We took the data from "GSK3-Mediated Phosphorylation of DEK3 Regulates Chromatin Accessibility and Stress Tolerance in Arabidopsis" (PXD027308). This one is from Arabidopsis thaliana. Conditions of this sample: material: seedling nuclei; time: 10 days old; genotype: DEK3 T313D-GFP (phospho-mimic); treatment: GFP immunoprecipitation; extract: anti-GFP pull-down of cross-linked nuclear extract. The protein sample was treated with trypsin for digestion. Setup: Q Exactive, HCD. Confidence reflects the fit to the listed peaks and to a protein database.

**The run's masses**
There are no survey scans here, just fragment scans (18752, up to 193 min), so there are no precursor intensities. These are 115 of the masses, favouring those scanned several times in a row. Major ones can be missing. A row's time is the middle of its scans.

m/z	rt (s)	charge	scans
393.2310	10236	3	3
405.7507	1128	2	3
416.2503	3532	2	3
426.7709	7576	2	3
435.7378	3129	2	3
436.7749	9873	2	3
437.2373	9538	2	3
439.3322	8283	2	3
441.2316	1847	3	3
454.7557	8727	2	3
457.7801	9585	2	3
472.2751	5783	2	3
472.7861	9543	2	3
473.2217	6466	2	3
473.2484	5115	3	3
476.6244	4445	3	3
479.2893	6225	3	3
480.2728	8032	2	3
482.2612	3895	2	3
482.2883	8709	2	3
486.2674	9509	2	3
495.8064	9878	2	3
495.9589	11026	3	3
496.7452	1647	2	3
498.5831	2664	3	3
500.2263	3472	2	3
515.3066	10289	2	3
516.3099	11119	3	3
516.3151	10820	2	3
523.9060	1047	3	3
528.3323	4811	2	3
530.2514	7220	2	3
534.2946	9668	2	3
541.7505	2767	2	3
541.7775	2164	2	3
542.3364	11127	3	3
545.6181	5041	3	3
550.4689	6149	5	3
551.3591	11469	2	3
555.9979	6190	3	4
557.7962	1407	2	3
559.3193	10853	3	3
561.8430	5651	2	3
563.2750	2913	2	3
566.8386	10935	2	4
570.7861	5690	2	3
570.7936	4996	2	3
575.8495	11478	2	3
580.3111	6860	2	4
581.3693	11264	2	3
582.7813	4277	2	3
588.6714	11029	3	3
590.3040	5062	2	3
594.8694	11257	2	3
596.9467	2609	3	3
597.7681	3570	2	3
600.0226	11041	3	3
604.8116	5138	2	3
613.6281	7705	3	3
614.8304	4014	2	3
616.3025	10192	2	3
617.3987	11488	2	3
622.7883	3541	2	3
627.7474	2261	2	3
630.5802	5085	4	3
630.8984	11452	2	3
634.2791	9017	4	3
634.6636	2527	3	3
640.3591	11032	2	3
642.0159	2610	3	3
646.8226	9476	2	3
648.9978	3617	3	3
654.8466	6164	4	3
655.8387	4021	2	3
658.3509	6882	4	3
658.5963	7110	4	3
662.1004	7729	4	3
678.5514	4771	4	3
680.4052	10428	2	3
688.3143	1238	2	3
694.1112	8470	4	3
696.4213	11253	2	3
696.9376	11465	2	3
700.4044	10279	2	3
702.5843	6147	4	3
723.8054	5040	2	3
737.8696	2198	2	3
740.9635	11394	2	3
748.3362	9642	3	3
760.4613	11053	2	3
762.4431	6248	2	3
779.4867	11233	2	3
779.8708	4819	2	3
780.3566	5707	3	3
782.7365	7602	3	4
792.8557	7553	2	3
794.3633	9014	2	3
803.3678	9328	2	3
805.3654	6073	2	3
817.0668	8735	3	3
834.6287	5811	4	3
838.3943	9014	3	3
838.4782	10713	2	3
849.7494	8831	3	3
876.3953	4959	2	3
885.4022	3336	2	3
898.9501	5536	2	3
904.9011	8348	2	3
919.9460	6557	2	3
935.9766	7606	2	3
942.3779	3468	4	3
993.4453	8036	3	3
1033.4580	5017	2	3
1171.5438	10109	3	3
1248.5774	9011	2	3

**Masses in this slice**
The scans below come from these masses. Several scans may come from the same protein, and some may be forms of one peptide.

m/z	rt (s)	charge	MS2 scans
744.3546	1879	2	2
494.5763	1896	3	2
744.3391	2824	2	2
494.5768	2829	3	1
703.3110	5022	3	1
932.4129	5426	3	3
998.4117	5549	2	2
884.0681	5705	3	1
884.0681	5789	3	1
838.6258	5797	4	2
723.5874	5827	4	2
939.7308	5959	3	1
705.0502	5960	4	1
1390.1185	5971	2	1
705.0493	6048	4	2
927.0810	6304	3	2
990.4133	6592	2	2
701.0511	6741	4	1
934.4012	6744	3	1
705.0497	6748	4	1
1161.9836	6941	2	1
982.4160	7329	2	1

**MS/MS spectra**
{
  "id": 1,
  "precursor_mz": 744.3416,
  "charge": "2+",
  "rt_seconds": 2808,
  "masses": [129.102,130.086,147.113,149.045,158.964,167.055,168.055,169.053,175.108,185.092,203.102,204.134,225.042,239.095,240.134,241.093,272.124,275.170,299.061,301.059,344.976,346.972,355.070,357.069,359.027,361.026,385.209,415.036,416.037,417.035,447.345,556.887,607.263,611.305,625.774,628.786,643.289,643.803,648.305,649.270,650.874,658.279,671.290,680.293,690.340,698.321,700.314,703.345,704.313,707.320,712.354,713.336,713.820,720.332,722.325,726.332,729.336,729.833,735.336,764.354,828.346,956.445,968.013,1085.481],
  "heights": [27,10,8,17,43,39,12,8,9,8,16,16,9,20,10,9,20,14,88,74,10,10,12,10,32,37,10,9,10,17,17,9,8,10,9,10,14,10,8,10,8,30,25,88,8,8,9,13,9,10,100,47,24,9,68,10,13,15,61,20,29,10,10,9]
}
Top candidate: TTSLEKPSEAMAGK with a potassium ion in place of a proton (+37.956 Da) (unlocalised)
Confidence in the match: 90%
Fragment matches: 129.102 (y1-H2O), 130.086 (y1-NH3), 147.113 (y1), 175.108 (a2), 185.092 (b2-H2O), 203.102 (b2), 204.134 (y2), 272.124 (b3-H2O), 275.170 (y3), 385.209 (b4-H2O), 607.263 (b11^2+), 643.289 (y12^2+), 671.290 (b13^2+), 735.336 (parent-H2O^2+), 828.346 (y8), 1085.481 (y10)

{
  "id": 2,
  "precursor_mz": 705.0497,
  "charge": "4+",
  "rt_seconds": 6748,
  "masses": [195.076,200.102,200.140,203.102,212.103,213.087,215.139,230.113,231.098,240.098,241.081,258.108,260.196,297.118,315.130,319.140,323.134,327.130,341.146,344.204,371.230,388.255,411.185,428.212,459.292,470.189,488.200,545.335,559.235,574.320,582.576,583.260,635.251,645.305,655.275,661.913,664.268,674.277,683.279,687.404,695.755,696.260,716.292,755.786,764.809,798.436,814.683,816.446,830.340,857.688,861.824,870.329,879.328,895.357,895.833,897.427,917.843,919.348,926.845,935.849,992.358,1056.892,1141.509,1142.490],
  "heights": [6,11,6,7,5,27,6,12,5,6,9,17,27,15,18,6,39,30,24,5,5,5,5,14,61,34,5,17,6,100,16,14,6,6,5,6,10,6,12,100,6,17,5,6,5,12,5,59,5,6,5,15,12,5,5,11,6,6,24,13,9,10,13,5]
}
Top candidate: ETQELAKDEDMAEPDNM[+15.9949]EIDAQIK with a calcium ion in place of two protons (+37.947 Da); the site is not settled
Confidence in the match: 15%
Not ruled out: ETQELAKDEDM[+15.9949]AEPDNMEIDAQIK and a calcium ion in place of two protons (+37.947 Da), position not fixed by the fragments 15%; ETQELAKDEDMAEP[+15.9949]DNMEIDAQIK plus a calcium ion in place of two protons (+37.947 Da), site not determined 10%
Fragment matches, assuming the first: 200.102 (AQ internal), 200.140 (AK internal), 203.102 (a2), 212.103 (TQ-H2O internal), 213.087 (b2-H2O), 230.113 (TQ internal), 231.098 (b2), 240.098 (QE-H2O internal), 258.108 (QE internal), 260.196 (y2), 315.130 (DAQ internal), 327.130 (PDN internal), 341.146 (b3-H2O), 344.204 (y6^2+), 371.230 (y3-NH3), 388.255 (y3), 428.212 (IDAQ internal), 459.292 (y4), 470.189 (b4-H2O), 488.200 (b4), 574.320 (y5), 645.305 (y11^2+), 687.404 (y6), 716.292 (PDNM[+15.9949]EI internal), 755.786 (b13-H2O^2+), 798.436 (y7-H2O), 816.446 (y7), 861.824 (b15-H2O^2+), 919.348 (b16-NH3^2+), 992.358 (b17-H2O^2+), 1056.892 (b18-H2O^2+)

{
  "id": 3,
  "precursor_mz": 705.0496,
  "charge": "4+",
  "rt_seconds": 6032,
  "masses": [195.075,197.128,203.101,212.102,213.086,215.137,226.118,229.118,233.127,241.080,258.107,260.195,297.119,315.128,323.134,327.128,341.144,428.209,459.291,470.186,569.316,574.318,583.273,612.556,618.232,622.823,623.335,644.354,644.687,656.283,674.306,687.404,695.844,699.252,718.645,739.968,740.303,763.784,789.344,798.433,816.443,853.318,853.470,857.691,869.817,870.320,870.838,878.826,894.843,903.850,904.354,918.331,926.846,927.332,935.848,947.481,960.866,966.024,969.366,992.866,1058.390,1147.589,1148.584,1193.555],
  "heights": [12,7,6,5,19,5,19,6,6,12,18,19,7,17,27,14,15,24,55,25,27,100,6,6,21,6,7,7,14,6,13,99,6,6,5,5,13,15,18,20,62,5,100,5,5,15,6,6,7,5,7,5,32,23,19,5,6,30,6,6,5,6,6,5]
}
Top candidate: ETQELAKDEDM[+15.9949]AEPDNMEIDAQIK plus a calcium ion in place of two protons (+37.947 Da), site not determined
Confidence in the match: 40%
Fragment matches: 203.101 (a2), 213.086 (b2-H2O), 229.118 (ID internal), 258.107 (QE internal), 260.195 (y2), 315.128 (DAQ internal), 341.144 (b3-H2O), 428.209 (IDAQ internal), 459.291 (y4), 470.186 (b4-H2O), 574.318 (y5), 583.273 (b5-H2O), 656.283 (y11^2+), 687.404 (y6), 798.433 (y7-H2O), 816.443 (y7), 869.817 (b15-H2O^2+), 870.320 (b15-NH3^2+), 878.826 (b15^2+), 926.846 (b16-H2O^2+), 927.332 (b16-NH3^2+), 935.848 (b16^2+), 947.481 (y8)

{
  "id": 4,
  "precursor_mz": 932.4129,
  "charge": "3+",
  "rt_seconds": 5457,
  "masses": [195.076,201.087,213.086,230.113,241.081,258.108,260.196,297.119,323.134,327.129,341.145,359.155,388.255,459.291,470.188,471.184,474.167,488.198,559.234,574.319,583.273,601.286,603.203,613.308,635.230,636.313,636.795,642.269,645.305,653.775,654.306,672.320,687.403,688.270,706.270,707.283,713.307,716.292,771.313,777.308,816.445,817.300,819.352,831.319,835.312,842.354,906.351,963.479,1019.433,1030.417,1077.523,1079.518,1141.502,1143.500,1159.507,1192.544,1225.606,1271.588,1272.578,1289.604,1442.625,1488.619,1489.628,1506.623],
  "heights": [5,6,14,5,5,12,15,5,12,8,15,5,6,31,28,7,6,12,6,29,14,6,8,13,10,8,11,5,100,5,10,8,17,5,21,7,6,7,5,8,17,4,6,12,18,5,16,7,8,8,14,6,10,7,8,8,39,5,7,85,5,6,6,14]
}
Top candidate: ETQELAKDEDM[+15.9949]AEPDNM[+15.9949]EIDAQIK
Confidence in the match: 99%
Fragment matches: 201.087 (AE internal), 213.086 (b2-H2O), 230.113 (TQ internal), 258.108 (QE internal), 260.196 (y2), 327.129 (PDN internal), 341.145 (b3-H2O), 359.155 (b3), 388.255 (y3), 459.291 (y4), 470.188 (b4-H2O), 474.167 (PDNM[+15.9949] internal), 488.198 (b4), 574.319 (y5), 583.273 (b5-H2O), 601.286 (b5), 603.203 (PDNM[+15.9949]E internal), 613.308 (y11-CH4SO^2+), 636.795 (y11-NH3^2+), 645.305 (y11^2+), 653.775 (b11^2+), 654.306 (b6-H2O), 672.320 (b6), 687.403 (y6), 716.292 (PDNM[+15.9949]EI internal), 816.445 (y7), 963.479 (y8), 1077.523 (y9), 1141.502 (b10-H2O), 1159.507 (b10), 1192.544 (y10), 1225.606 (y11-CH4SO), 1271.588 (y11-H2O), 1272.578 (y11-NH3), 1289.604 (y11), 1442.625 (b13-CH4SO), 1488.619 (b13-H2O), 1489.628 (b13-H2O isotope), 1506.623 (b13)

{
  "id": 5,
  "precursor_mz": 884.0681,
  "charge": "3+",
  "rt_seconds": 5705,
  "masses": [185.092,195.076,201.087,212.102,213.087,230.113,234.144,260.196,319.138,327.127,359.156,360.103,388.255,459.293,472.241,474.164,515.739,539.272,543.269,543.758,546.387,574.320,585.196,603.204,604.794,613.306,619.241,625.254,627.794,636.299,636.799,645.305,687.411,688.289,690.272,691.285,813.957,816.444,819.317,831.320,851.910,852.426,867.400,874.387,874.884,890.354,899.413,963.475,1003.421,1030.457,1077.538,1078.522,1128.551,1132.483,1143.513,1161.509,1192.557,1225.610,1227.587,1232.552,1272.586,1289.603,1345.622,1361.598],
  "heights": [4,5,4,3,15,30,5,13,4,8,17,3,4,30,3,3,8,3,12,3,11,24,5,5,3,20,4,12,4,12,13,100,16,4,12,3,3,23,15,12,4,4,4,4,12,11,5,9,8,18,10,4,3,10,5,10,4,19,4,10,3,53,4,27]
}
Against scan 4, this peptide measures about 145.03 Da lighter. The peaks in common include scan 4's y5, y6, y7, y8, y9, y10, y11 and y11^2+. Moved by the same mass: scan 4's b13 to 1361.598 (b12 here).
Top candidate: TQELAKDEDMAEPDNM[+15.9949]EIDAQIK
Confidence in the match: 99%
Fragment matches: 201.087 (AE internal), 212.102 (b2-H2O), 213.087 (b2-NH3), 230.113 (b2), 260.196 (y2), 327.127 (PDN internal), 359.156 (b3), 360.103 (DED internal), 388.255 (y3), 459.293 (y4), 472.241 (b4), 474.164 (PDNM[+15.9949] internal), 515.739 (b9^2+), 539.272 (y9^2+), 574.320 (y5), 603.204 (PDNM[+15.9949]E internal), 613.306 (y11-CH4SO^2+), 636.299 (y11-H2O^2+), 636.799 (y11-NH3^2+), 645.305 (y11^2+), 687.411 (y6), 816.444 (y7), 963.475 (y8), 1030.457 (b9), 1077.538 (y9), 1128.551 (y10-CH4SO), 1143.513 (b10-H2O), 1161.509 (b10), 1192.557 (y10), 1225.610 (y11-CH4SO), 1232.552 (b11), 1272.586 (y11-NH3), 1289.603 (y11), 1361.598 (b12)

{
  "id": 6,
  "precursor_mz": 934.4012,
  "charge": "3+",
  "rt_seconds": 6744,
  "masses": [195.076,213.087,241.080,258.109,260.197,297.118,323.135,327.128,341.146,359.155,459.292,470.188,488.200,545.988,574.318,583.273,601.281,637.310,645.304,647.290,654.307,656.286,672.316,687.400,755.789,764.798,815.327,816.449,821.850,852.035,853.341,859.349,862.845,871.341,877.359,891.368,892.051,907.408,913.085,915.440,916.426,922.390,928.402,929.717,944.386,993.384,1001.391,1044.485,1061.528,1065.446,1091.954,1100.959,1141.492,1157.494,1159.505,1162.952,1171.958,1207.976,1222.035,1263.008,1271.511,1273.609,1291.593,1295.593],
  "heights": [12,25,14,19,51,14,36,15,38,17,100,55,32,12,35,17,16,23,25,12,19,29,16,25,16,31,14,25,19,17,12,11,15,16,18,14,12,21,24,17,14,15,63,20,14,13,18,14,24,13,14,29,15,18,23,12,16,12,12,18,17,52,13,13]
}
Against scan 4, this peptide measures about 5.96 Da heavier. Shared peaks include scan 4's b5, b6, b10, y2, y4, y5, y6 and y7.
Top candidate: ETQELAKDEDMAEPDNMEIDAQIK with a potassium ion in place of a proton (+37.956 Da); the site is not settled
Confidence in the match: 90%
Fragment matches: 213.087 (b2-H2O), 258.109 (QE internal), 260.197 (y2), 327.128 (PDN internal), 341.146 (b3-H2O), 359.155 (b3), 459.292 (y4), 470.188 (b4-H2O), 488.200 (b4), 574.318 (y5), 583.273 (b5-H2O), 601.281 (b5), 637.310 (y11^2+), 654.307 (b6-H2O), 672.316 (b6), 687.400 (y6), 755.789 (b13-H2O^2+), 764.798 (b13^2+), 816.449 (y7), 821.850 (y14^2+), 915.440 (b8), 928.402 (parent-H2O^3+), 993.384 (b17^2+), 1001.391 (y17^2+), 1044.485 (b9), 1061.528 (y9), 1065.446 (y18^2+), 1091.954 (y19-H2O^2+), 1100.959 (y19^2+), 1141.492 (b10-H2O), 1157.494 (y20^2+), 1159.505 (b10), 1162.952 (b20-H2O^2+), 1171.958 (b20^2+), 1222.035 (y21^2+), 1263.008 (b22-NH3^2+), 1271.511 (b22^2+), 1273.609 (y11)

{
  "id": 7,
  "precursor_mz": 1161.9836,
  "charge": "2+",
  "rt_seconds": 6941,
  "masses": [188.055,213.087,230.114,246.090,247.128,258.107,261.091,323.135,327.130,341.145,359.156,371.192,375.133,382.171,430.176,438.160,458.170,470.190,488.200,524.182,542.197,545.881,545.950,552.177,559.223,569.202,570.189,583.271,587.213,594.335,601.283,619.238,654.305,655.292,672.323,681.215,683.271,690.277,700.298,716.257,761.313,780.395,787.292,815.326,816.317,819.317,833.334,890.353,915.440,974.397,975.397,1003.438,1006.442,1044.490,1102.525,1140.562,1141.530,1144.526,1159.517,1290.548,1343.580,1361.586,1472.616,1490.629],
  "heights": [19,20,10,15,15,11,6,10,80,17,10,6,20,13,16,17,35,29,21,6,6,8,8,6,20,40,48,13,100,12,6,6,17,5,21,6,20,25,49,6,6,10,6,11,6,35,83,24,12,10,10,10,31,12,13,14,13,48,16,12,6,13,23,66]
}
Relative to scan 4, the neutral mass is about 472.26 Da lighter. Recurring here: scan 4's b3, b4, b5, b6 and b10.
Top candidate: ETQELAKDEDMAEPDNMEID
Confidence in the match: 99%
Fragment matches: 213.087 (b2-H2O), 247.128 (y2), 327.130 (PDN internal), 341.145 (b3-H2O), 359.156 (b3), 371.192 (QEL internal), 375.133 (NME internal), 458.170 (PDNM internal), 470.190 (b4-H2O), 488.200 (b4), 583.271 (b5-H2O), 587.213 (PDNME internal), 601.283 (b5), 654.305 (b6-H2O), 655.292 (b6-NH3), 672.323 (b6), 700.298 (PDNMEI internal), 815.326 (y7-H2O), 816.317 (y7-NH3), 833.334 (y7), 915.440 (b8), 974.397 (b17^2+), 1044.490 (b9), 1159.517 (b10), 1290.548 (b11), 1343.580 (b12-H2O), 1361.586 (b12), 1472.616 (b13-H2O), 1490.629 (b13)

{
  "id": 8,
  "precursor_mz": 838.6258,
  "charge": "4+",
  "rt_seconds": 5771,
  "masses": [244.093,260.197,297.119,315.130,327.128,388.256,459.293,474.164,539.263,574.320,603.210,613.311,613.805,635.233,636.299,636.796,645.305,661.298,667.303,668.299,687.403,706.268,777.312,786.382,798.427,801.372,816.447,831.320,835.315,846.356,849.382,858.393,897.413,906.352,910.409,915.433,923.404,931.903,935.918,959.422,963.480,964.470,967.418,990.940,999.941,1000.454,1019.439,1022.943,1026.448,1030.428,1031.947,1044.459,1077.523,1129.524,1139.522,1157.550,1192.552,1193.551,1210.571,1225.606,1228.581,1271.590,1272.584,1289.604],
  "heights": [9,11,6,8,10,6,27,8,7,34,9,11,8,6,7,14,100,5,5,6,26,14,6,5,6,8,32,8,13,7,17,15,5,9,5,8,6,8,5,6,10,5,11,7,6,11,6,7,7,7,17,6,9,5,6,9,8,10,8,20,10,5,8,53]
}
Relative to scan 4, this peptide measures about 556.26 Da heavier. Recurring here: that scan's y5, y6, y7, y8, y9, y10, y11 and y11^2+. Moved by the same mass, divided by the ion's charge: scan 4's b4 to 1044.459 (b10 here), b5 to 1157.550 (b11 here), b6 to 1228.581 (b12 here), b11^2+ to 931.903 (b17^2+ here).
Top candidate: ENAGGKETQELAKDEDM[+15.9949]AEPDNM[+15.9949]EIDAQIK
Confidence in the match: 99%
Fragment matches: 244.093 (b2), 260.197 (y2), 297.119 (b3-H2O), 315.130 (b3), 327.128 (PDN internal), 388.256 (y3), 459.293 (y4), 474.164 (PDNM[+15.9949] internal), 539.263 (y9^2+), 574.320 (y5), 603.210 (PDNM[+15.9949]E internal), 613.311 (y11-CH4SO^2+), 636.299 (y11-H2O^2+), 636.796 (y11-NH3^2+), 645.305 (y11^2+), 668.299 (b7-H2O), 687.403 (y6), 816.447 (y7), 849.382 (b16-H2O^2+), 858.393 (b16^2+), 897.413 (b9-H2O), 931.903 (b17^2+), 963.480 (y8), 967.418 (b18^2+), 1022.943 (b19-H2O^2+), 1026.448 (b10-H2O), 1031.947 (b19^2+), 1044.459 (b10), 1077.523 (y9), 1139.522 (b11-H2O), 1157.550 (b11), 1192.552 (y10), 1193.551 (y10 isotope), 1210.571 (b12-H2O), 1225.606 (y11-CH4SO), 1228.581 (b12), 1271.590 (y11-H2O), 1272.584 (y11-NH3), 1289.604 (y11)

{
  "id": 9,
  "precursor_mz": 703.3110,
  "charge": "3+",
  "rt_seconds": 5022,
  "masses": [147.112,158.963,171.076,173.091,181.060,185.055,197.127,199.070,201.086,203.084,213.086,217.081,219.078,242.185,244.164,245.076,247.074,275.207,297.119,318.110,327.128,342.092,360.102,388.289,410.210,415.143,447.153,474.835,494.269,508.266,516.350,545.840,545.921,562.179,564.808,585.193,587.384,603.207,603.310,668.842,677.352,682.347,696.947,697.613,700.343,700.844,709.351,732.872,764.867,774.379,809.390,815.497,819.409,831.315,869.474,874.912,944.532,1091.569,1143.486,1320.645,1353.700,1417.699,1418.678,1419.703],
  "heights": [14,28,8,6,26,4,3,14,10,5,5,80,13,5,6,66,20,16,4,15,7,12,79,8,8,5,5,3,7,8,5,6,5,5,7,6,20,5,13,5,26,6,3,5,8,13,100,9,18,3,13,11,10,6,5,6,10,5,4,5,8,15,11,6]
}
Top candidate: DEDMAEPDNM[+15.9949]EIDAQIKK
Confidence in the match: 99%
Fragment matches: 147.112 (y1), 173.091 (AE-CO internal), 201.086 (AE internal), 203.084 (MA internal), 213.086 (PD internal), 217.081 (a2), 219.078 (DM-CO internal), 242.185 (IK internal), 245.076 (b2), 247.074 (DM internal), 275.207 (y2), 318.110 (DMA internal), 327.128 (PDN internal), 342.092 (b3-H2O), 360.102 (b3), 388.289 (y3), 447.153 (EDMA internal), 516.350 (y4), 562.179 (b5), 587.384 (y5), 603.207 (PDNM[+15.9949]E internal), 603.310 (y10^2+), 677.352 (y12-CH4SO^2+), 700.343 (y12-H2O^2+), 700.844 (y12-NH3^2+), 709.351 (y12^2+), 764.867 (y13-H2O^2+), 809.390 (y14^2+), 815.497 (y7), 874.912 (y15^2+), 944.532 (y8), 1091.569 (y9), 1320.645 (y11), 1353.700 (y12-CH4SO), 1417.699 (y12)

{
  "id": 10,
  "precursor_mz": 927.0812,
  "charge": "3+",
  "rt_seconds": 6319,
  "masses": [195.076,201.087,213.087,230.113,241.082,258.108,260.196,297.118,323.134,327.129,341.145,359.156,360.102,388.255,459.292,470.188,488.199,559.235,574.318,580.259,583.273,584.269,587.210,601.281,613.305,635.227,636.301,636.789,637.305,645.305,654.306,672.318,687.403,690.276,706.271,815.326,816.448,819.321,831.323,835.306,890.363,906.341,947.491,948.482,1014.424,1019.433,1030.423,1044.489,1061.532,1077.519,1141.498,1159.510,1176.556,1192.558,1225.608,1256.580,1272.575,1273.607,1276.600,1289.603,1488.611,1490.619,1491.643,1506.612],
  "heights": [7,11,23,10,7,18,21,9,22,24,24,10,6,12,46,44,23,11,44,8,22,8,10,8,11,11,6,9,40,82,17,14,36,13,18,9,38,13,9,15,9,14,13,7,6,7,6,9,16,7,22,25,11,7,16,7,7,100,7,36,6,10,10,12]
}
Compared with scan 4, the neutral mass is about 16.00 Da lighter. Shared peaks include scan 4's b10, b13, y2, y3, y4, y5, y6 and y7. Moved by the same mass, divided by the ion's charge: that scan's y8 to 947.491, y9 to 1061.532, y10 to 1176.556, y11 to 1273.607, y11^2+ to 637.305.
Top candidate: ETQELAKDEDM[+15.9949]AEPDNMEIDAQIK
Confidence in the match: 99%
Fragment matches: 201.087 (AE internal), 213.087 (b2-H2O), 230.113 (TQ internal), 258.108 (QE internal), 260.196 (y2), 327.129 (PDN internal), 341.145 (b3-H2O), 359.156 (b3), 360.102 (DED internal), 388.255 (y3), 459.292 (y4), 470.188 (b4-H2O), 488.199 (b4), 574.318 (y5), 580.259 (b10^2+), 583.273 (b5-H2O), 587.210 (PDNME internal), 601.281 (b5), 637.305 (y11^2+), 654.306 (b6-H2O), 672.318 (b6), 687.403 (y6), 816.448 (y7), 947.491 (y8), 1044.489 (b9), 1061.532 (y9), 1141.498 (b10-H2O), 1159.510 (b10), 1176.556 (y10), 1256.580 (y11-NH3), 1273.607 (y11), 1488.611 (b13-H2O), 1506.612 (b13)

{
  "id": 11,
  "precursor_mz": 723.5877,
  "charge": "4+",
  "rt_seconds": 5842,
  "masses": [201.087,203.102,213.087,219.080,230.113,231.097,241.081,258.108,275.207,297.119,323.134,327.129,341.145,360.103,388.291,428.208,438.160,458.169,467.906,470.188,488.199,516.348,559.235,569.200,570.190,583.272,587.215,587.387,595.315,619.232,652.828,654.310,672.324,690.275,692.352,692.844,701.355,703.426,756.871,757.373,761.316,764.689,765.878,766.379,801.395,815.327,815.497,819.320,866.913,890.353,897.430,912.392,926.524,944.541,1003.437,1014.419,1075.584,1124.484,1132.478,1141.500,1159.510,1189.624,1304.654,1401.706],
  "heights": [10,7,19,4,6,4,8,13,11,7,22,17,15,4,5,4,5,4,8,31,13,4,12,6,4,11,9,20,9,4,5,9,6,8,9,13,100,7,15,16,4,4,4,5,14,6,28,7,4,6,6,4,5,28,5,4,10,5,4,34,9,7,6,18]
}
Relative to scan 7, the neutral mass is about 568.37 Da heavier. Shared peaks include that scan's b4, b6 and b10. Shifted by that mass: that scan's y2 to 815.497 (y7 here), y7 to 1401.706 (y12 here).
Top candidate: ETQELAKDEDMAEPDNMEIDAQIKK
Confidence in the match: 99%
Fragment matches: 201.087 (AE internal), 203.102 (a2), 213.087 (b2-H2O), 230.113 (TQ internal), 231.097 (b2), 258.108 (QE internal), 275.207 (y2), 327.129 (PDN internal), 341.145 (b3-H2O), 360.103 (DED internal), 388.291 (y3), 458.169 (PDNM internal), 467.906 (y12^3+), 470.188 (b4-H2O), 488.199 (b4), 516.348 (y4), 583.272 (b5-H2O), 587.215 (PDNME internal), 587.387 (y5), 595.315 (y10^2+), 652.828 (y11^2+), 654.310 (b6-H2O), 672.324 (b6), 692.352 (y12-H2O^2+), 692.844 (y12-NH3^2+), 701.355 (y12^2+), 756.871 (y13-H2O^2+), 757.373 (y13-H2O^2+ isotope), 765.878 (y13^2+), 766.379 (y13^2+ isotope), 801.395 (y14^2+), 815.497 (y7), 866.913 (y15^2+), 897.430 (b8-H2O), 926.524 (y8-H2O), 944.541 (y8), 1075.584 (y9), 1141.500 (b10-H2O), 1159.510 (b10), 1189.624 (y10), 1304.654 (y11), 1401.706 (y12)

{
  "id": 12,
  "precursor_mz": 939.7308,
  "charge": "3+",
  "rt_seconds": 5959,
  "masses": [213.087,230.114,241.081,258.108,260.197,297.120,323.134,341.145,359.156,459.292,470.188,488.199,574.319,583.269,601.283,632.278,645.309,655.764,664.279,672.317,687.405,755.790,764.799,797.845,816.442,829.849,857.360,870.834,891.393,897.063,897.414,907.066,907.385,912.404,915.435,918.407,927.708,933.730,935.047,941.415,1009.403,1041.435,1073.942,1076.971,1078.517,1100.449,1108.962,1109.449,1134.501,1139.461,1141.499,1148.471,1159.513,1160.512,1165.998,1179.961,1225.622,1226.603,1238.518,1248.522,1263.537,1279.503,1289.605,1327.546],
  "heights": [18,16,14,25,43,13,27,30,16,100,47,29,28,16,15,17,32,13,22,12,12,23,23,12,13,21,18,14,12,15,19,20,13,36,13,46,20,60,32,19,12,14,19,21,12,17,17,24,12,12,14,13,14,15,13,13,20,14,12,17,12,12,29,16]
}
Compared with scan 4, the neutral mass is about 21.95 Da heavier. The peaks in common include that scan's b10, y2, y4, y5, y6, y7, y11 and y11^2+.
Top candidate: ETQELAKDEDMAEPDNM[+15.9949]EIDAQIK with a calcium ion in place of two protons (+37.947 Da) (unlocalised)
Confidence in the match: 90%
Fragment matches: 213.087 (b2-H2O), 230.114 (TQ internal), 258.108 (QE internal), 260.197 (y2), 341.145 (b3-H2O), 359.156 (b3), 459.292 (y4), 470.188 (b4-H2O), 488.199 (b4), 574.319 (y5), 583.269 (b5-H2O), 601.283 (b5), 645.309 (y11^2+), 672.317 (b6), 687.405 (y6), 755.790 (b13-H2O^2+), 764.799 (b13^2+), 797.845 (y14-CH4SO^2+), 816.442 (y7), 829.849 (y14^2+), 870.834 (b15^2+), 915.435 (b8), 933.730 (parent-H2O^3+), 1009.403 (y17^2+), 1100.449 (y19-NH3^2+), 1108.962 (y19^2+), 1141.499 (b10-H2O), 1159.513 (b10), 1160.512 (b10 isotope), 1179.961 (b20^2+), 1279.503 (b22^2+), 1289.605 (y11), 1327.546 (b23-NH3^2+)

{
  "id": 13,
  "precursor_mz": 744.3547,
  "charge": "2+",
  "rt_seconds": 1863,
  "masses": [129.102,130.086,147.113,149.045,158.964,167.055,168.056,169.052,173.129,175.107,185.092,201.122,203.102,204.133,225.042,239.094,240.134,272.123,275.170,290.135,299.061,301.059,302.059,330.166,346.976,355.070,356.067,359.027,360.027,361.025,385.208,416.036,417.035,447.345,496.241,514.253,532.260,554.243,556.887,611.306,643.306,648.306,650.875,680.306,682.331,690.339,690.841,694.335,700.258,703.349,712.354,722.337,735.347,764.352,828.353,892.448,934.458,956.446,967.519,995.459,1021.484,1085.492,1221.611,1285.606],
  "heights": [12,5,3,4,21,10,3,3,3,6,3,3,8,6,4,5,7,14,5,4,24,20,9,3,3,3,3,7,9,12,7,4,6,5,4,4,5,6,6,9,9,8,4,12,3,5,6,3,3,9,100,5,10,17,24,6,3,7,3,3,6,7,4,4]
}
The same precursor as scan 1, but 16 min earlier. A modification may sit on another residue here, which would move the fragments between the two sites. The peaks in common include that scan's b2, y1, y2, y3 and y10.
Top candidate: TTSLEKPSEAM[+15.9949]AGK + a sodium ion in place of a proton (+21.982 Da) (site open)
Confidence in the match: 90%
Fragment matches: 129.102 (y1-H2O), 130.086 (y1-NH3), 147.113 (y1), 175.107 (a2), 185.092 (b2-H2O), 203.102 (b2), 204.133 (y2), 272.123 (b3-H2O), 275.170 (y3), 290.135 (b3), 385.208 (b4-H2O), 554.243 (b5), 611.306 (y12-CH4SO^2+), 643.306 (y12^2+), 682.331 (b6), 712.354 (parent-CH4SO^2+), 735.347 (parent-H2O^2+), 934.458 (y9), 995.459 (b9), 1021.484 (y10-CH4SO), 1085.492 (y10), 1221.611 (y12-CH4SO), 1285.606 (y12)

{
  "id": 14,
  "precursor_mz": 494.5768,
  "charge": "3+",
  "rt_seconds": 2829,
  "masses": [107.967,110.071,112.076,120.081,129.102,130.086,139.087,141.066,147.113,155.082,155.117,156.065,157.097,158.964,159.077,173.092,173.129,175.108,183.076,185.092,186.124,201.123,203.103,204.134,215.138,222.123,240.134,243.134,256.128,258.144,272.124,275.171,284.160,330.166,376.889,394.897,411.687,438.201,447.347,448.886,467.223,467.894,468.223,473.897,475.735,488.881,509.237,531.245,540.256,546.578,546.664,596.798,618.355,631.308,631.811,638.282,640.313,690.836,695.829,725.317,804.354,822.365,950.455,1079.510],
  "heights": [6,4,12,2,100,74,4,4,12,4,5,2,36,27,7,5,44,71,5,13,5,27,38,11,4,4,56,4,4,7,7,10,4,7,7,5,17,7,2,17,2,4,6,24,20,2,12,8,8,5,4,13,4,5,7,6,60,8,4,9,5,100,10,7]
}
Compared with scan 1, the neutral mass is about 5.96 Da lighter. Recurring here: that scan's b2, y1, y2 and y3. Shifted by that mass, divided by the ion's charge: that scan's y10 to 1079.510, y12^2+ to 640.313.
Top candidate: TTSLEKPSEAM[+31.9898]AGK
Confidence in the match: 90%
Fragment matches: 129.102 (y1-H2O), 130.086 (y1-NH3), 147.113 (y1), 173.129 (SL-CO internal), 175.108 (a2), 185.092 (b2-H2O), 186.124 (y2-H2O), 201.123 (SL internal), 203.103 (b2), 204.134 (y2), 215.138 (LE-CO internal), 243.134 (LE internal), 258.144 (y3-NH3), 272.124 (b3-H2O), 275.171 (y3), 330.166 (SLE internal), 411.687 (y8^2+), 438.201 (y4), 467.223 (y9-NH3^2+), 475.735 (y9^2+), 509.237 (y5), 531.245 (y10-H2O^2+), 540.256 (y10^2+), 596.798 (y11^2+), 631.308 (y12-H2O^2+), 631.811 (y12-H2O^2+ isotope), 638.282 (y6), 640.313 (y12^2+), 690.836 (y13^2+), 725.317 (y7), 804.354 (y8-H2O), 822.365 (y8), 950.455 (y9), 1079.510 (y10)

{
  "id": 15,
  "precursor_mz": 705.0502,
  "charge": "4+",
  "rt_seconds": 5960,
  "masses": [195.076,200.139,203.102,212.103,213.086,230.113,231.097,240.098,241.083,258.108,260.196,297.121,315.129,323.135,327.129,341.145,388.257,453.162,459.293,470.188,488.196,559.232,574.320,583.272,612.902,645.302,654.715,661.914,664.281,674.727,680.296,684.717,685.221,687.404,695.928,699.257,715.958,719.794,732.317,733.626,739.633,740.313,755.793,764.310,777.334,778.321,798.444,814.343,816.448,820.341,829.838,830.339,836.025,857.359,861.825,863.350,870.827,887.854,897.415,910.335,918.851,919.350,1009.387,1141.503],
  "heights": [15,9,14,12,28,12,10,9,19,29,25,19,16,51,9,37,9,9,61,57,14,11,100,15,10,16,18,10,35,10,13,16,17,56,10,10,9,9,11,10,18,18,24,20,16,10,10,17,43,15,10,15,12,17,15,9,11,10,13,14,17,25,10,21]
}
Same neutral mass as scan 12, in a different charge state and at about the same time. A modification may sit on another residue here, which would move the fragments between the two sites. The peaks in common include scan 12's b15^2+, y2, y4, y5, y6, y7, y14^2+ and y17^2+.
Top candidate: ETQELAKDEDMAEPDNM[+15.9949]EIDAQIK with a calcium ion in place of two protons (+37.947 Da) (unlocalised)
Confidence in the match: 80%
Not ruled out: ETQELAKDEDMAEP[+15.9949]DNMEIDAQIK and a calcium ion in place of two protons (+37.947 Da), position not fixed by the fragments 5%
Fragment matches, assuming the first: 200.139 (AK internal), 203.102 (a2), 212.103 (TQ-H2O internal), 213.086 (b2-H2O), 230.113 (TQ internal), 231.097 (b2), 240.098 (QE-H2O internal), 258.108 (QE internal), 260.196 (y2), 315.129 (DAQ internal), 341.145 (b3-H2O), 388.257 (y3), 459.293 (y4), 470.188 (b4-H2O), 488.196 (b4), 574.320 (y5), 583.272 (b5-H2O), 664.281 (y11^2+), 687.404 (y6), 715.958 (y18^3+), 719.794 (y12-H2O^2+), 732.317 (y13-CH4SO^2+), 739.633 (y19^3+), 755.793 (y13-NH3^2+), 764.310 (y13^2+), 777.334 (y20^3+), 798.444 (y7-H2O), 816.448 (y7), 820.341 (y21^3+), 829.838 (y14^2+), 830.339 (y14^2+ isotope), 861.825 (b15-H2O^2+), 870.827 (b15^2+), 897.415 (b8-H2O), 918.851 (b16-H2O^2+), 919.350 (b16-NH3^2+), 1009.387 (y17^2+), 1141.503 (b10-H2O)

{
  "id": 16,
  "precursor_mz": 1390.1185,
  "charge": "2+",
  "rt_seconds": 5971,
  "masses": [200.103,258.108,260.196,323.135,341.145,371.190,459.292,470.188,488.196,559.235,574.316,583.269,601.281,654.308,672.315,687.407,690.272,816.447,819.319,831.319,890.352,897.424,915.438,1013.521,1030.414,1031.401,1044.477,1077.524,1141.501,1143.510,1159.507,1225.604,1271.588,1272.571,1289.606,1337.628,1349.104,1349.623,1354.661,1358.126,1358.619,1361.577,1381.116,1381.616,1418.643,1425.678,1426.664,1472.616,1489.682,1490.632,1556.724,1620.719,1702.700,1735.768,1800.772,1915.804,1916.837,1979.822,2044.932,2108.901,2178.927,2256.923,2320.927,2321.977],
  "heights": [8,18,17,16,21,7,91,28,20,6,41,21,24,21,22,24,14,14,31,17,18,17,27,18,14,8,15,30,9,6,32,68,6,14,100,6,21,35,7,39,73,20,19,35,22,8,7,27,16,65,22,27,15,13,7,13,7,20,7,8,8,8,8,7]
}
Same neutral mass as scan 10, in a different charge state, but 6 min earlier. A modification may sit on another residue here, which would move the fragments between the two sites. Recurring here: that scan's b6, b9, b10, y2, y4, y5, y6 and y7.
Top candidate: ETQELAKDEDMAEPDNM[+15.9949]EIDAQIK
Confidence in the match: 99%
Fragment matches: 200.103 (AQ internal), 258.108 (QE internal), 260.196 (y2), 341.145 (b3-H2O), 371.190 (QEL internal), 459.292 (y4), 470.188 (b4-H2O), 488.196 (b4), 574.316 (y5), 583.269 (b5-H2O), 601.281 (b5), 654.308 (b6-H2O), 672.315 (b6), 687.407 (y6), 816.447 (y7), 897.424 (b8-H2O), 915.438 (b8), 1013.521 (y9-CH4SO), 1044.477 (b9), 1077.524 (y9), 1141.501 (b10-H2O), 1159.507 (b10), 1225.604 (y11-CH4SO), 1271.588 (y11-H2O), 1272.571 (y11-NH3), 1289.606 (y11), 1361.577 (b12), 1381.116 (parent-H2O^2+), 1381.616 (parent-NH3^2+), 1418.643 (y12), 1425.678 (y13-CH4SO), 1472.616 (b13-H2O), 1489.682 (y13), 1490.632 (b13), 1556.724 (y14-CH4SO), 1620.719 (y14), 1702.700 (b15), 1735.768 (y15), 1915.804 (y17-CH4SO), 1979.822 (y17), 2178.927 (y19), 2320.927 (b20)

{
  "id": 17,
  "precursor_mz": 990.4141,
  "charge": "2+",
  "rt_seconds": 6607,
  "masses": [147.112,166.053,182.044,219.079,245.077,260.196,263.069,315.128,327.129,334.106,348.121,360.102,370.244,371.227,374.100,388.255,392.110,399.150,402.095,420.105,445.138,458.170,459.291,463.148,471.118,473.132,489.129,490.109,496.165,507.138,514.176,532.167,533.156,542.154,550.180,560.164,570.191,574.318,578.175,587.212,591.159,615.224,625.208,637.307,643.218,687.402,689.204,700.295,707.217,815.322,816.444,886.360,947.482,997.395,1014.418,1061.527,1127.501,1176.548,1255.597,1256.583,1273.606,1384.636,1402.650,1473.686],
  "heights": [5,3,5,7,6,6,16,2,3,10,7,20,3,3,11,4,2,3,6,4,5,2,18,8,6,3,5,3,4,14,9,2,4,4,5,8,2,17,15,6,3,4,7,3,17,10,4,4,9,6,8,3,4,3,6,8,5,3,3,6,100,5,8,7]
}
Compared with scan 9, this peptide measures about 128.10 Da lighter. Shared peaks include that scan's b2, b3 and y1. Shifted by that mass: that scan's y3 to 260.196 (y2 here), y4 to 388.255 (y3 here), y5 to 459.291 (y4 here), y7 to 687.402 (y6 here), y8 to 816.444 (y7 here).
Top candidate: DEDM[+15.9949]AEPDNMEIDAQIK
Confidence in the match: 99%
Fragment matches: 147.112 (y1), 219.079 (M[+15.9949]A internal), 245.077 (b2), 260.196 (y2), 263.069 (DM[+15.9949] internal), 315.128 (DAQ internal), 327.129 (PDN internal), 334.106 (DM[+15.9949]A internal), 348.121 (M[+15.9949]AE internal), 360.102 (b3), 370.244 (y3-H2O), 371.227 (y3-NH3), 374.100 (EDM[+15.9949]-H2O internal), 388.255 (y3), 392.110 (EDM[+15.9949] internal), 458.170 (PDNM internal), 459.291 (y4), 463.148 (EDM[+15.9949]A internal), 489.129 (b4-H2O), 507.138 (b4), 514.176 (b5-CH4SO), 550.180 (a5), 560.164 (b5-H2O), 574.318 (y5), 578.175 (b5), 587.212 (PDNME internal), 637.307 (y11^2+), 643.218 (b6-CH4SO), 687.402 (y6), 689.204 (b6-H2O), 700.295 (PDNMEI internal), 707.217 (b6), 816.444 (y7), 947.482 (y8), 1061.527 (y9), 1176.548 (y10), 1255.597 (y11-H2O), 1256.583 (y11-NH3), 1273.606 (y11), 1384.636 (y12-H2O), 1402.650 (y12), 1473.686 (y13)

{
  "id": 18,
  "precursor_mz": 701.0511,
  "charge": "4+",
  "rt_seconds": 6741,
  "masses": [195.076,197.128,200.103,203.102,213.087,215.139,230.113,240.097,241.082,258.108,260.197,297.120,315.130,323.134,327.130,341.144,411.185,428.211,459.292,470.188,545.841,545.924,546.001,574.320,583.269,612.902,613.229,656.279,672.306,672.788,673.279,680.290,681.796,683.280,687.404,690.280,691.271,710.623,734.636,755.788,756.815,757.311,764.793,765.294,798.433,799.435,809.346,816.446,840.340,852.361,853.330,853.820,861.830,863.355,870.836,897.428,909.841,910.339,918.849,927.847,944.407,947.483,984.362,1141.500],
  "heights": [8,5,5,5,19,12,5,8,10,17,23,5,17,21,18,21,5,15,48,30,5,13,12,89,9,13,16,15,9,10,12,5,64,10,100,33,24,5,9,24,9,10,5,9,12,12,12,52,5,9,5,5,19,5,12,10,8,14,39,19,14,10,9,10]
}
Top candidate: ETQELAKDEDMAEPDNMEIDAQIK and a calcium ion in place of two protons (+37.947 Da), position not fixed by the fragments
Confidence in the match: 40%
Fragment matches: 200.103 (AQ internal), 203.102 (a2), 213.087 (b2-H2O), 230.113 (TQ internal), 240.097 (QE-H2O internal), 258.108 (QE internal), 260.197 (y2), 315.130 (DAQ internal), 341.144 (b3-H2O), 428.211 (IDAQ internal), 459.292 (y4), 470.188 (b4-H2O), 574.320 (y5), 583.269 (b5-H2O), 656.279 (y11^2+), 672.788 (b12-NH3^2+), 687.404 (y6), 710.623 (y18^3+), 798.433 (y7-H2O), 799.435 (y7-H2O isotope), 816.446 (y7), 861.830 (b15-H2O^2+), 870.836 (b15^2+), 897.428 (b8-H2O), 918.849 (b16-H2O^2+), 927.847 (b16^2+), 947.483 (y8), 984.362 (b17-H2O^2+), 1141.500 (b10-H2O)

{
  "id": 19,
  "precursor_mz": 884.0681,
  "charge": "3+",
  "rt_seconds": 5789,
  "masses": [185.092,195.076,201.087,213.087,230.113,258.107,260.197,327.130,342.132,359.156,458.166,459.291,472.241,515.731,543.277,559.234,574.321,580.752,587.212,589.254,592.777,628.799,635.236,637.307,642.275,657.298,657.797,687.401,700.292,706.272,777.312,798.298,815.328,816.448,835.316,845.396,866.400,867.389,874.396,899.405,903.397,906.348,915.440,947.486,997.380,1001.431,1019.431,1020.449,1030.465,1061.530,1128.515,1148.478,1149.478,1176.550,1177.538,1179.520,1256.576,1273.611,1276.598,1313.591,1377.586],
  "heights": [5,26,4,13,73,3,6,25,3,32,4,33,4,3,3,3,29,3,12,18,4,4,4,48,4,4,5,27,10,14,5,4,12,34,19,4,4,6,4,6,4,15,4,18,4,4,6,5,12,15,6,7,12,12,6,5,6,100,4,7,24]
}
The same precursor as scan 5. A modification may sit on another residue here, which would move the fragments between the two sites. Recurring here: scan 5's b4, b9, b9^2+, y2, y4, y5, y6 and y7.
Top candidate: TQELAKDEDM[+15.9949]AEPDNMEIDAQIK
Confidence in the match: 99%
Fragment matches: 201.087 (AE internal), 213.087 (b2-NH3), 230.113 (b2), 258.107 (QE internal), 260.197 (y2), 327.130 (PDN internal), 342.132 (b3-NH3), 359.156 (b3), 459.291 (y4), 472.241 (b4), 515.731 (b9^2+), 543.277 (b5), 574.321 (y5), 587.212 (PDNME internal), 589.254 (b10^2+), 628.799 (y11-NH3^2+), 637.307 (y11^2+), 687.401 (y6), 700.292 (PDNMEI internal), 816.448 (y7), 915.440 (b8), 947.486 (y8), 1030.465 (b9), 1061.530 (y9), 1176.550 (y10), 1256.576 (y11-NH3), 1273.611 (y11), 1313.591 (b12-CH4SO), 1377.586 (b12)

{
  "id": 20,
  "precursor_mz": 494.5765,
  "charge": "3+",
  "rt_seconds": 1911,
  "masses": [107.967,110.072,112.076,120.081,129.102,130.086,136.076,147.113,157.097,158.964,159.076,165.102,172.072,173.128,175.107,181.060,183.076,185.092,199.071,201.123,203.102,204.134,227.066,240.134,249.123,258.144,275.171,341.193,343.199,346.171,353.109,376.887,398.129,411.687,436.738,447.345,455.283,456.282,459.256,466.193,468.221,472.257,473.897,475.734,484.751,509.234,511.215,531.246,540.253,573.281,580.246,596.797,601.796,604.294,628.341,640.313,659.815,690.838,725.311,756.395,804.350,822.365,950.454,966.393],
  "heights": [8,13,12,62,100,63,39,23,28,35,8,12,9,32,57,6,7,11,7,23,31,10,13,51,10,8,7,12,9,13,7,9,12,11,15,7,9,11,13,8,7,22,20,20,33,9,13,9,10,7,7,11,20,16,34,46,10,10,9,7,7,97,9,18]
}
The same precursor as scan 14, but 15 min earlier. The peaks in common include that scan's y8, y8^2+, y9, y9^2+, y10^2+, y11^2+, y12^2+ and y13^2+.
Top candidate: TTSLEKPSEAM[+31.9898]AGK
Confidence in the match: 90%
Fragment matches: 129.102 (y1-H2O), 130.086 (y1-NH3), 147.113 (y1), 175.107 (a2), 185.092 (b2-H2O), 203.102 (b2), 204.134 (y2), 258.144 (y3-NH3), 275.171 (y3), 411.687 (y8^2+), 475.734 (y9^2+), 509.234 (y5), 531.246 (y10-H2O^2+), 540.253 (y10^2+), 596.797 (y11^2+), 640.313 (y12^2+), 690.838 (y13^2+), 725.311 (y7), 804.350 (y8-H2O), 822.365 (y8), 950.454 (y9)

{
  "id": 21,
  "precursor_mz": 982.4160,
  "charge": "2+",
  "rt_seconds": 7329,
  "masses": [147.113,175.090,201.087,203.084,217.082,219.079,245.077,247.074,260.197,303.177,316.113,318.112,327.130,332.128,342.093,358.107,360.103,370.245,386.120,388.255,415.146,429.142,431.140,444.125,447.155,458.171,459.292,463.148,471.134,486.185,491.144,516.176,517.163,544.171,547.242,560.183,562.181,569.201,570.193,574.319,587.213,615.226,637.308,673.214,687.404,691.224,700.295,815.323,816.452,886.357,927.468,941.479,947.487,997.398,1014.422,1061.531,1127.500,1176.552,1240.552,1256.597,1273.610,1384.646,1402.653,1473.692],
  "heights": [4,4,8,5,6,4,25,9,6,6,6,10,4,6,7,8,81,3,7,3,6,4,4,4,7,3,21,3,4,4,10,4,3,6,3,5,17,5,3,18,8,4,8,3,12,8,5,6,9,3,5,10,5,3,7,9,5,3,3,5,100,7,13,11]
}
Relative to scan 17, the neutral mass is about 16.00 Da lighter. The peaks in common include scan 17's y7, y8, y9, y10, y11, y11^2+, y12 and y13. Moved by the same mass: that scan's b4 to 491.144, b5 to 562.181, b6 to 691.224.
Top candidate: DEDMAEPDNMEIDAQIK
Confidence in the match: 99%
Fragment matches: 147.113 (y1), 175.090 (MA-CO internal), 201.087 (AE internal), 203.084 (MA internal), 217.082 (a2), 219.079 (DM-CO internal), 245.077 (b2), 247.074 (DM internal), 260.197 (y2), 318.112 (DMA internal), 327.130 (PDN internal), 332.128 (MAE internal), 342.093 (b3-H2O), 360.103 (b3), 370.245 (y3-H2O), 388.255 (y3), 447.155 (EDMA internal), 458.171 (PDNM internal), 459.292 (y4), 463.148 (a4), 491.144 (b4), 544.171 (b5-H2O), 562.181 (b5), 574.319 (y5), 587.213 (PDNME internal), 637.308 (y11^2+), 673.214 (b6-H2O), 687.404 (y6), 691.224 (b6), 700.295 (PDNMEI internal), 816.452 (y7), 947.487 (y8), 1061.531 (y9), 1176.552 (y10), 1273.610 (y11), 1384.646 (y12-H2O), 1402.653 (y12), 1473.692 (y13)

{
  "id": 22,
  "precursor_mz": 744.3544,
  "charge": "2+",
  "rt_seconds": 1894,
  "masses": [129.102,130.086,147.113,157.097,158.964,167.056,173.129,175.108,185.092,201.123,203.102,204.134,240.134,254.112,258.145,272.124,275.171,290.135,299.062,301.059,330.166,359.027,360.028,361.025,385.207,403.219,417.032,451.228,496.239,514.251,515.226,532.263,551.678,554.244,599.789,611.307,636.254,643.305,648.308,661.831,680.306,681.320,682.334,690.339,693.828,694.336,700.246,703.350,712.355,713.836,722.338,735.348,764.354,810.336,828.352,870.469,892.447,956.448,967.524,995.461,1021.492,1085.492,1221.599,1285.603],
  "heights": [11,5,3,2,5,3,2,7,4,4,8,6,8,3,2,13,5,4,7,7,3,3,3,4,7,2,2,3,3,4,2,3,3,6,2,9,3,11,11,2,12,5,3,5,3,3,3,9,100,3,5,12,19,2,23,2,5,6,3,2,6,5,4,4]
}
The same precursor as scan 13. A modification may sit on another residue here, which would move the fragments between the two sites. Recurring here: scan 13's b3, b9, y1, y2, y3, y10, y12 and y12^2+.
Top candidate: TTSLEKPSEAM[+15.9949]AGK and a sodium ion in place of a proton (+21.982 Da), position not fixed by the fragments
Confidence in the match: 90%
Fragment matches: 129.102 (y1-H2O), 130.086 (y1-NH3), 147.113 (y1), 175.108 (a2), 185.092 (b2-H2O), 203.102 (b2), 204.134 (y2), 258.145 (y3-NH3), 272.124 (b3-H2O), 275.171 (y3), 290.135 (b3), 330.166 (SLE internal), 385.207 (b4-H2O), 403.219 (b4), 514.251 (b5-H2O), 532.263 (b5), 599.789 (y11^2+), 611.307 (y12-CH4SO^2+), 643.305 (y12^2+), 661.831 (y13-CH4SO^2+), 693.828 (y13^2+), 694.336 (y13^2+ isotope), 712.355 (parent-CH4SO^2+), 735.348 (parent-H2O^2+), 764.354 (y8-CH4SO), 810.336 (y8-H2O), 828.352 (y8), 892.447 (y9-CH4SO), 956.448 (y9), 995.461 (b9), 1021.492 (y10-CH4SO), 1085.492 (y10), 1221.599 (y12-CH4SO), 1285.603 (y12)

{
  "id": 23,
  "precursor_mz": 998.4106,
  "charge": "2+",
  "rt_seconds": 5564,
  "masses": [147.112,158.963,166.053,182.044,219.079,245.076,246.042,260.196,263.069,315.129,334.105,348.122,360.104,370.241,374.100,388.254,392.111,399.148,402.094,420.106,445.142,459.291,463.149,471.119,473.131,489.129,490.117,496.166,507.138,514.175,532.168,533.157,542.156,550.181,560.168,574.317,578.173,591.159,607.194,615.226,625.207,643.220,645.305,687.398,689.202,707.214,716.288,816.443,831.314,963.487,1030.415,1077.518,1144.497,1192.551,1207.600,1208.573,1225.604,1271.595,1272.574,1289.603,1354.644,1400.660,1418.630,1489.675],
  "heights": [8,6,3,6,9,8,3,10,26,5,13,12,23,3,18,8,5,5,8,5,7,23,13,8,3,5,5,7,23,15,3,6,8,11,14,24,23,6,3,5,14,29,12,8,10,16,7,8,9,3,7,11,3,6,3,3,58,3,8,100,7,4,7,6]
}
Against scan 17, this peptide measures about 15.99 Da heavier. Recurring here: scan 17's b6, y1, y2, y3, y4, y5, y6 and y7. Moved by the same mass, divided by the ion's charge: that scan's y8 to 963.487, y9 to 1077.518, y10 to 1192.551, y11 to 1289.603, y11^2+ to 645.305.
Top candidate: DEDM[+15.9949]AEPDNM[+15.9949]EIDAQIK
Confidence in the match: 99%
Fragment matches: 147.112 (y1), 219.079 (M[+15.9949]A internal), 245.076 (b2), 260.196 (y2), 263.069 (DM[+15.9949] internal), 315.129 (DAQ internal), 334.105 (DM[+15.9949]A internal), 348.122 (M[+15.9949]AE internal), 360.104 (b3), 370.241 (y3-H2O), 374.100 (EDM[+15.9949]-H2O internal), 388.254 (y3), 392.111 (EDM[+15.9949] internal), 459.291 (y4), 463.149 (EDM[+15.9949]A internal), 489.129 (b4-H2O), 507.138 (b4), 514.175 (b5-CH4SO), 550.181 (a5), 560.168 (b5-H2O), 574.317 (y5), 578.173 (b5), 643.220 (b6-CH4SO), 645.305 (y11^2+), 687.398 (y6), 689.202 (b6-H2O), 707.214 (b6), 716.288 (PDNM[+15.9949]EI internal), 816.443 (y7), 963.487 (y8), 1077.518 (y9), 1192.551 (y10), 1225.604 (y11-CH4SO), 1271.595 (y11-H2O), 1272.574 (y11-NH3), 1289.603 (y11), 1354.644 (y12-CH4SO), 1418.630 (y12), 1489.675 (y13)

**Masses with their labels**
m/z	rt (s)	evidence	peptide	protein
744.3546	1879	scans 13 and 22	TTSLEKPSEAM[+15.9949]AGK with a sodium ion in place of a proton (+21.982 Da); the site is not settled	DEK3
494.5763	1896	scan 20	TTSLEKPSEAM[+31.9898]AGK	DEK3
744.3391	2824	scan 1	TTSLEKPSEAMAGK plus a potassium ion in place of a proton (+37.956 Da), site not determined	DEK3
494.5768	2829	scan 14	TTSLEKPSEAM[+31.9898]AGK	DEK3
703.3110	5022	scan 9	DEDMAEPDNM[+15.9949]EIDAQIKK	DEK3
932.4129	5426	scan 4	ETQELAKDEDM[+15.9949]AEPDNM[+15.9949]EIDAQIK	DEK3
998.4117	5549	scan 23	DEDM[+15.9949]AEPDNM[+15.9949]EIDAQIK	DEK3
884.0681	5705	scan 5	TQELAKDEDMAEPDNM[+15.9949]EIDAQIK	DEK3
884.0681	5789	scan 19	TQELAKDEDM[+15.9949]AEPDNMEIDAQIK	DEK3
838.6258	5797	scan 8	ENAGGKETQELAKDEDM[+15.9949]AEPDNM[+15.9949]EIDAQIK	DEK3
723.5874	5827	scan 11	ETQELAKDEDMAEPDNMEIDAQIKK	DEK3
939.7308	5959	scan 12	ETQELAKDEDMAEPDNM[+15.9949]EIDAQIK and a calcium ion in place of two protons (+37.947 Da), position not fixed by the fragments	DEK3
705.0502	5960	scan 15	ETQELAKDEDMAEPDNM[+15.9949]EIDAQIK and a calcium ion in place of two protons (+37.947 Da), position not fixed by the fragments (site uncertain)	DEK3
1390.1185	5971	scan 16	ETQELAKDEDMAEPDNM[+15.9949]EIDAQIK	DEK3
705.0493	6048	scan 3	ETQELAKDEDM[+15.9949]AEPDNMEIDAQIK, carrying a calcium ion in place of two protons (+37.947 Da) at an undetermined site (only a guess)	DEK3, if the peptide is right
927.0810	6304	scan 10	ETQELAKDEDM[+15.9949]AEPDNMEIDAQIK	DEK3
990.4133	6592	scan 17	DEDM[+15.9949]AEPDNMEIDAQIK	DEK3
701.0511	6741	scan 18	ETQELAKDEDMAEPDNMEIDAQIK with a calcium ion in place of two protons (+37.947 Da); the site is not settled (only a guess)	DEK3, if the peptide is right
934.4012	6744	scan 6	ETQELAKDEDMAEPDNMEIDAQIK with a potassium ion in place of a proton (+37.956 Da); the site is not settled	DEK3
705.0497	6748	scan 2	ETQELAKDEDMAEPDNM[+15.9949]EIDAQIK plus a calcium ion in place of two protons (+37.947 Da), site not determined (only a guess)	DEK3, if the peptide is right
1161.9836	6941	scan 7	ETQELAKDEDMAEPDNMEID	DEK3
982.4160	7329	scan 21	DEDMAEPDNMEIDAQIK	DEK3

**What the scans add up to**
- Scans 1, 4, 5, 6, 7, 8, 9, 10, 11, 12, 13, 14, 15, 16, 17, 19, 20, 21, 22 and 23: 8 peptides of DEK domain-containing chromatin-associated protein 3 (DEK3, Q9SUA1). These scans cover residues 16-60 of its 763 residues. Scans 2, 3 and 18 may belong here too.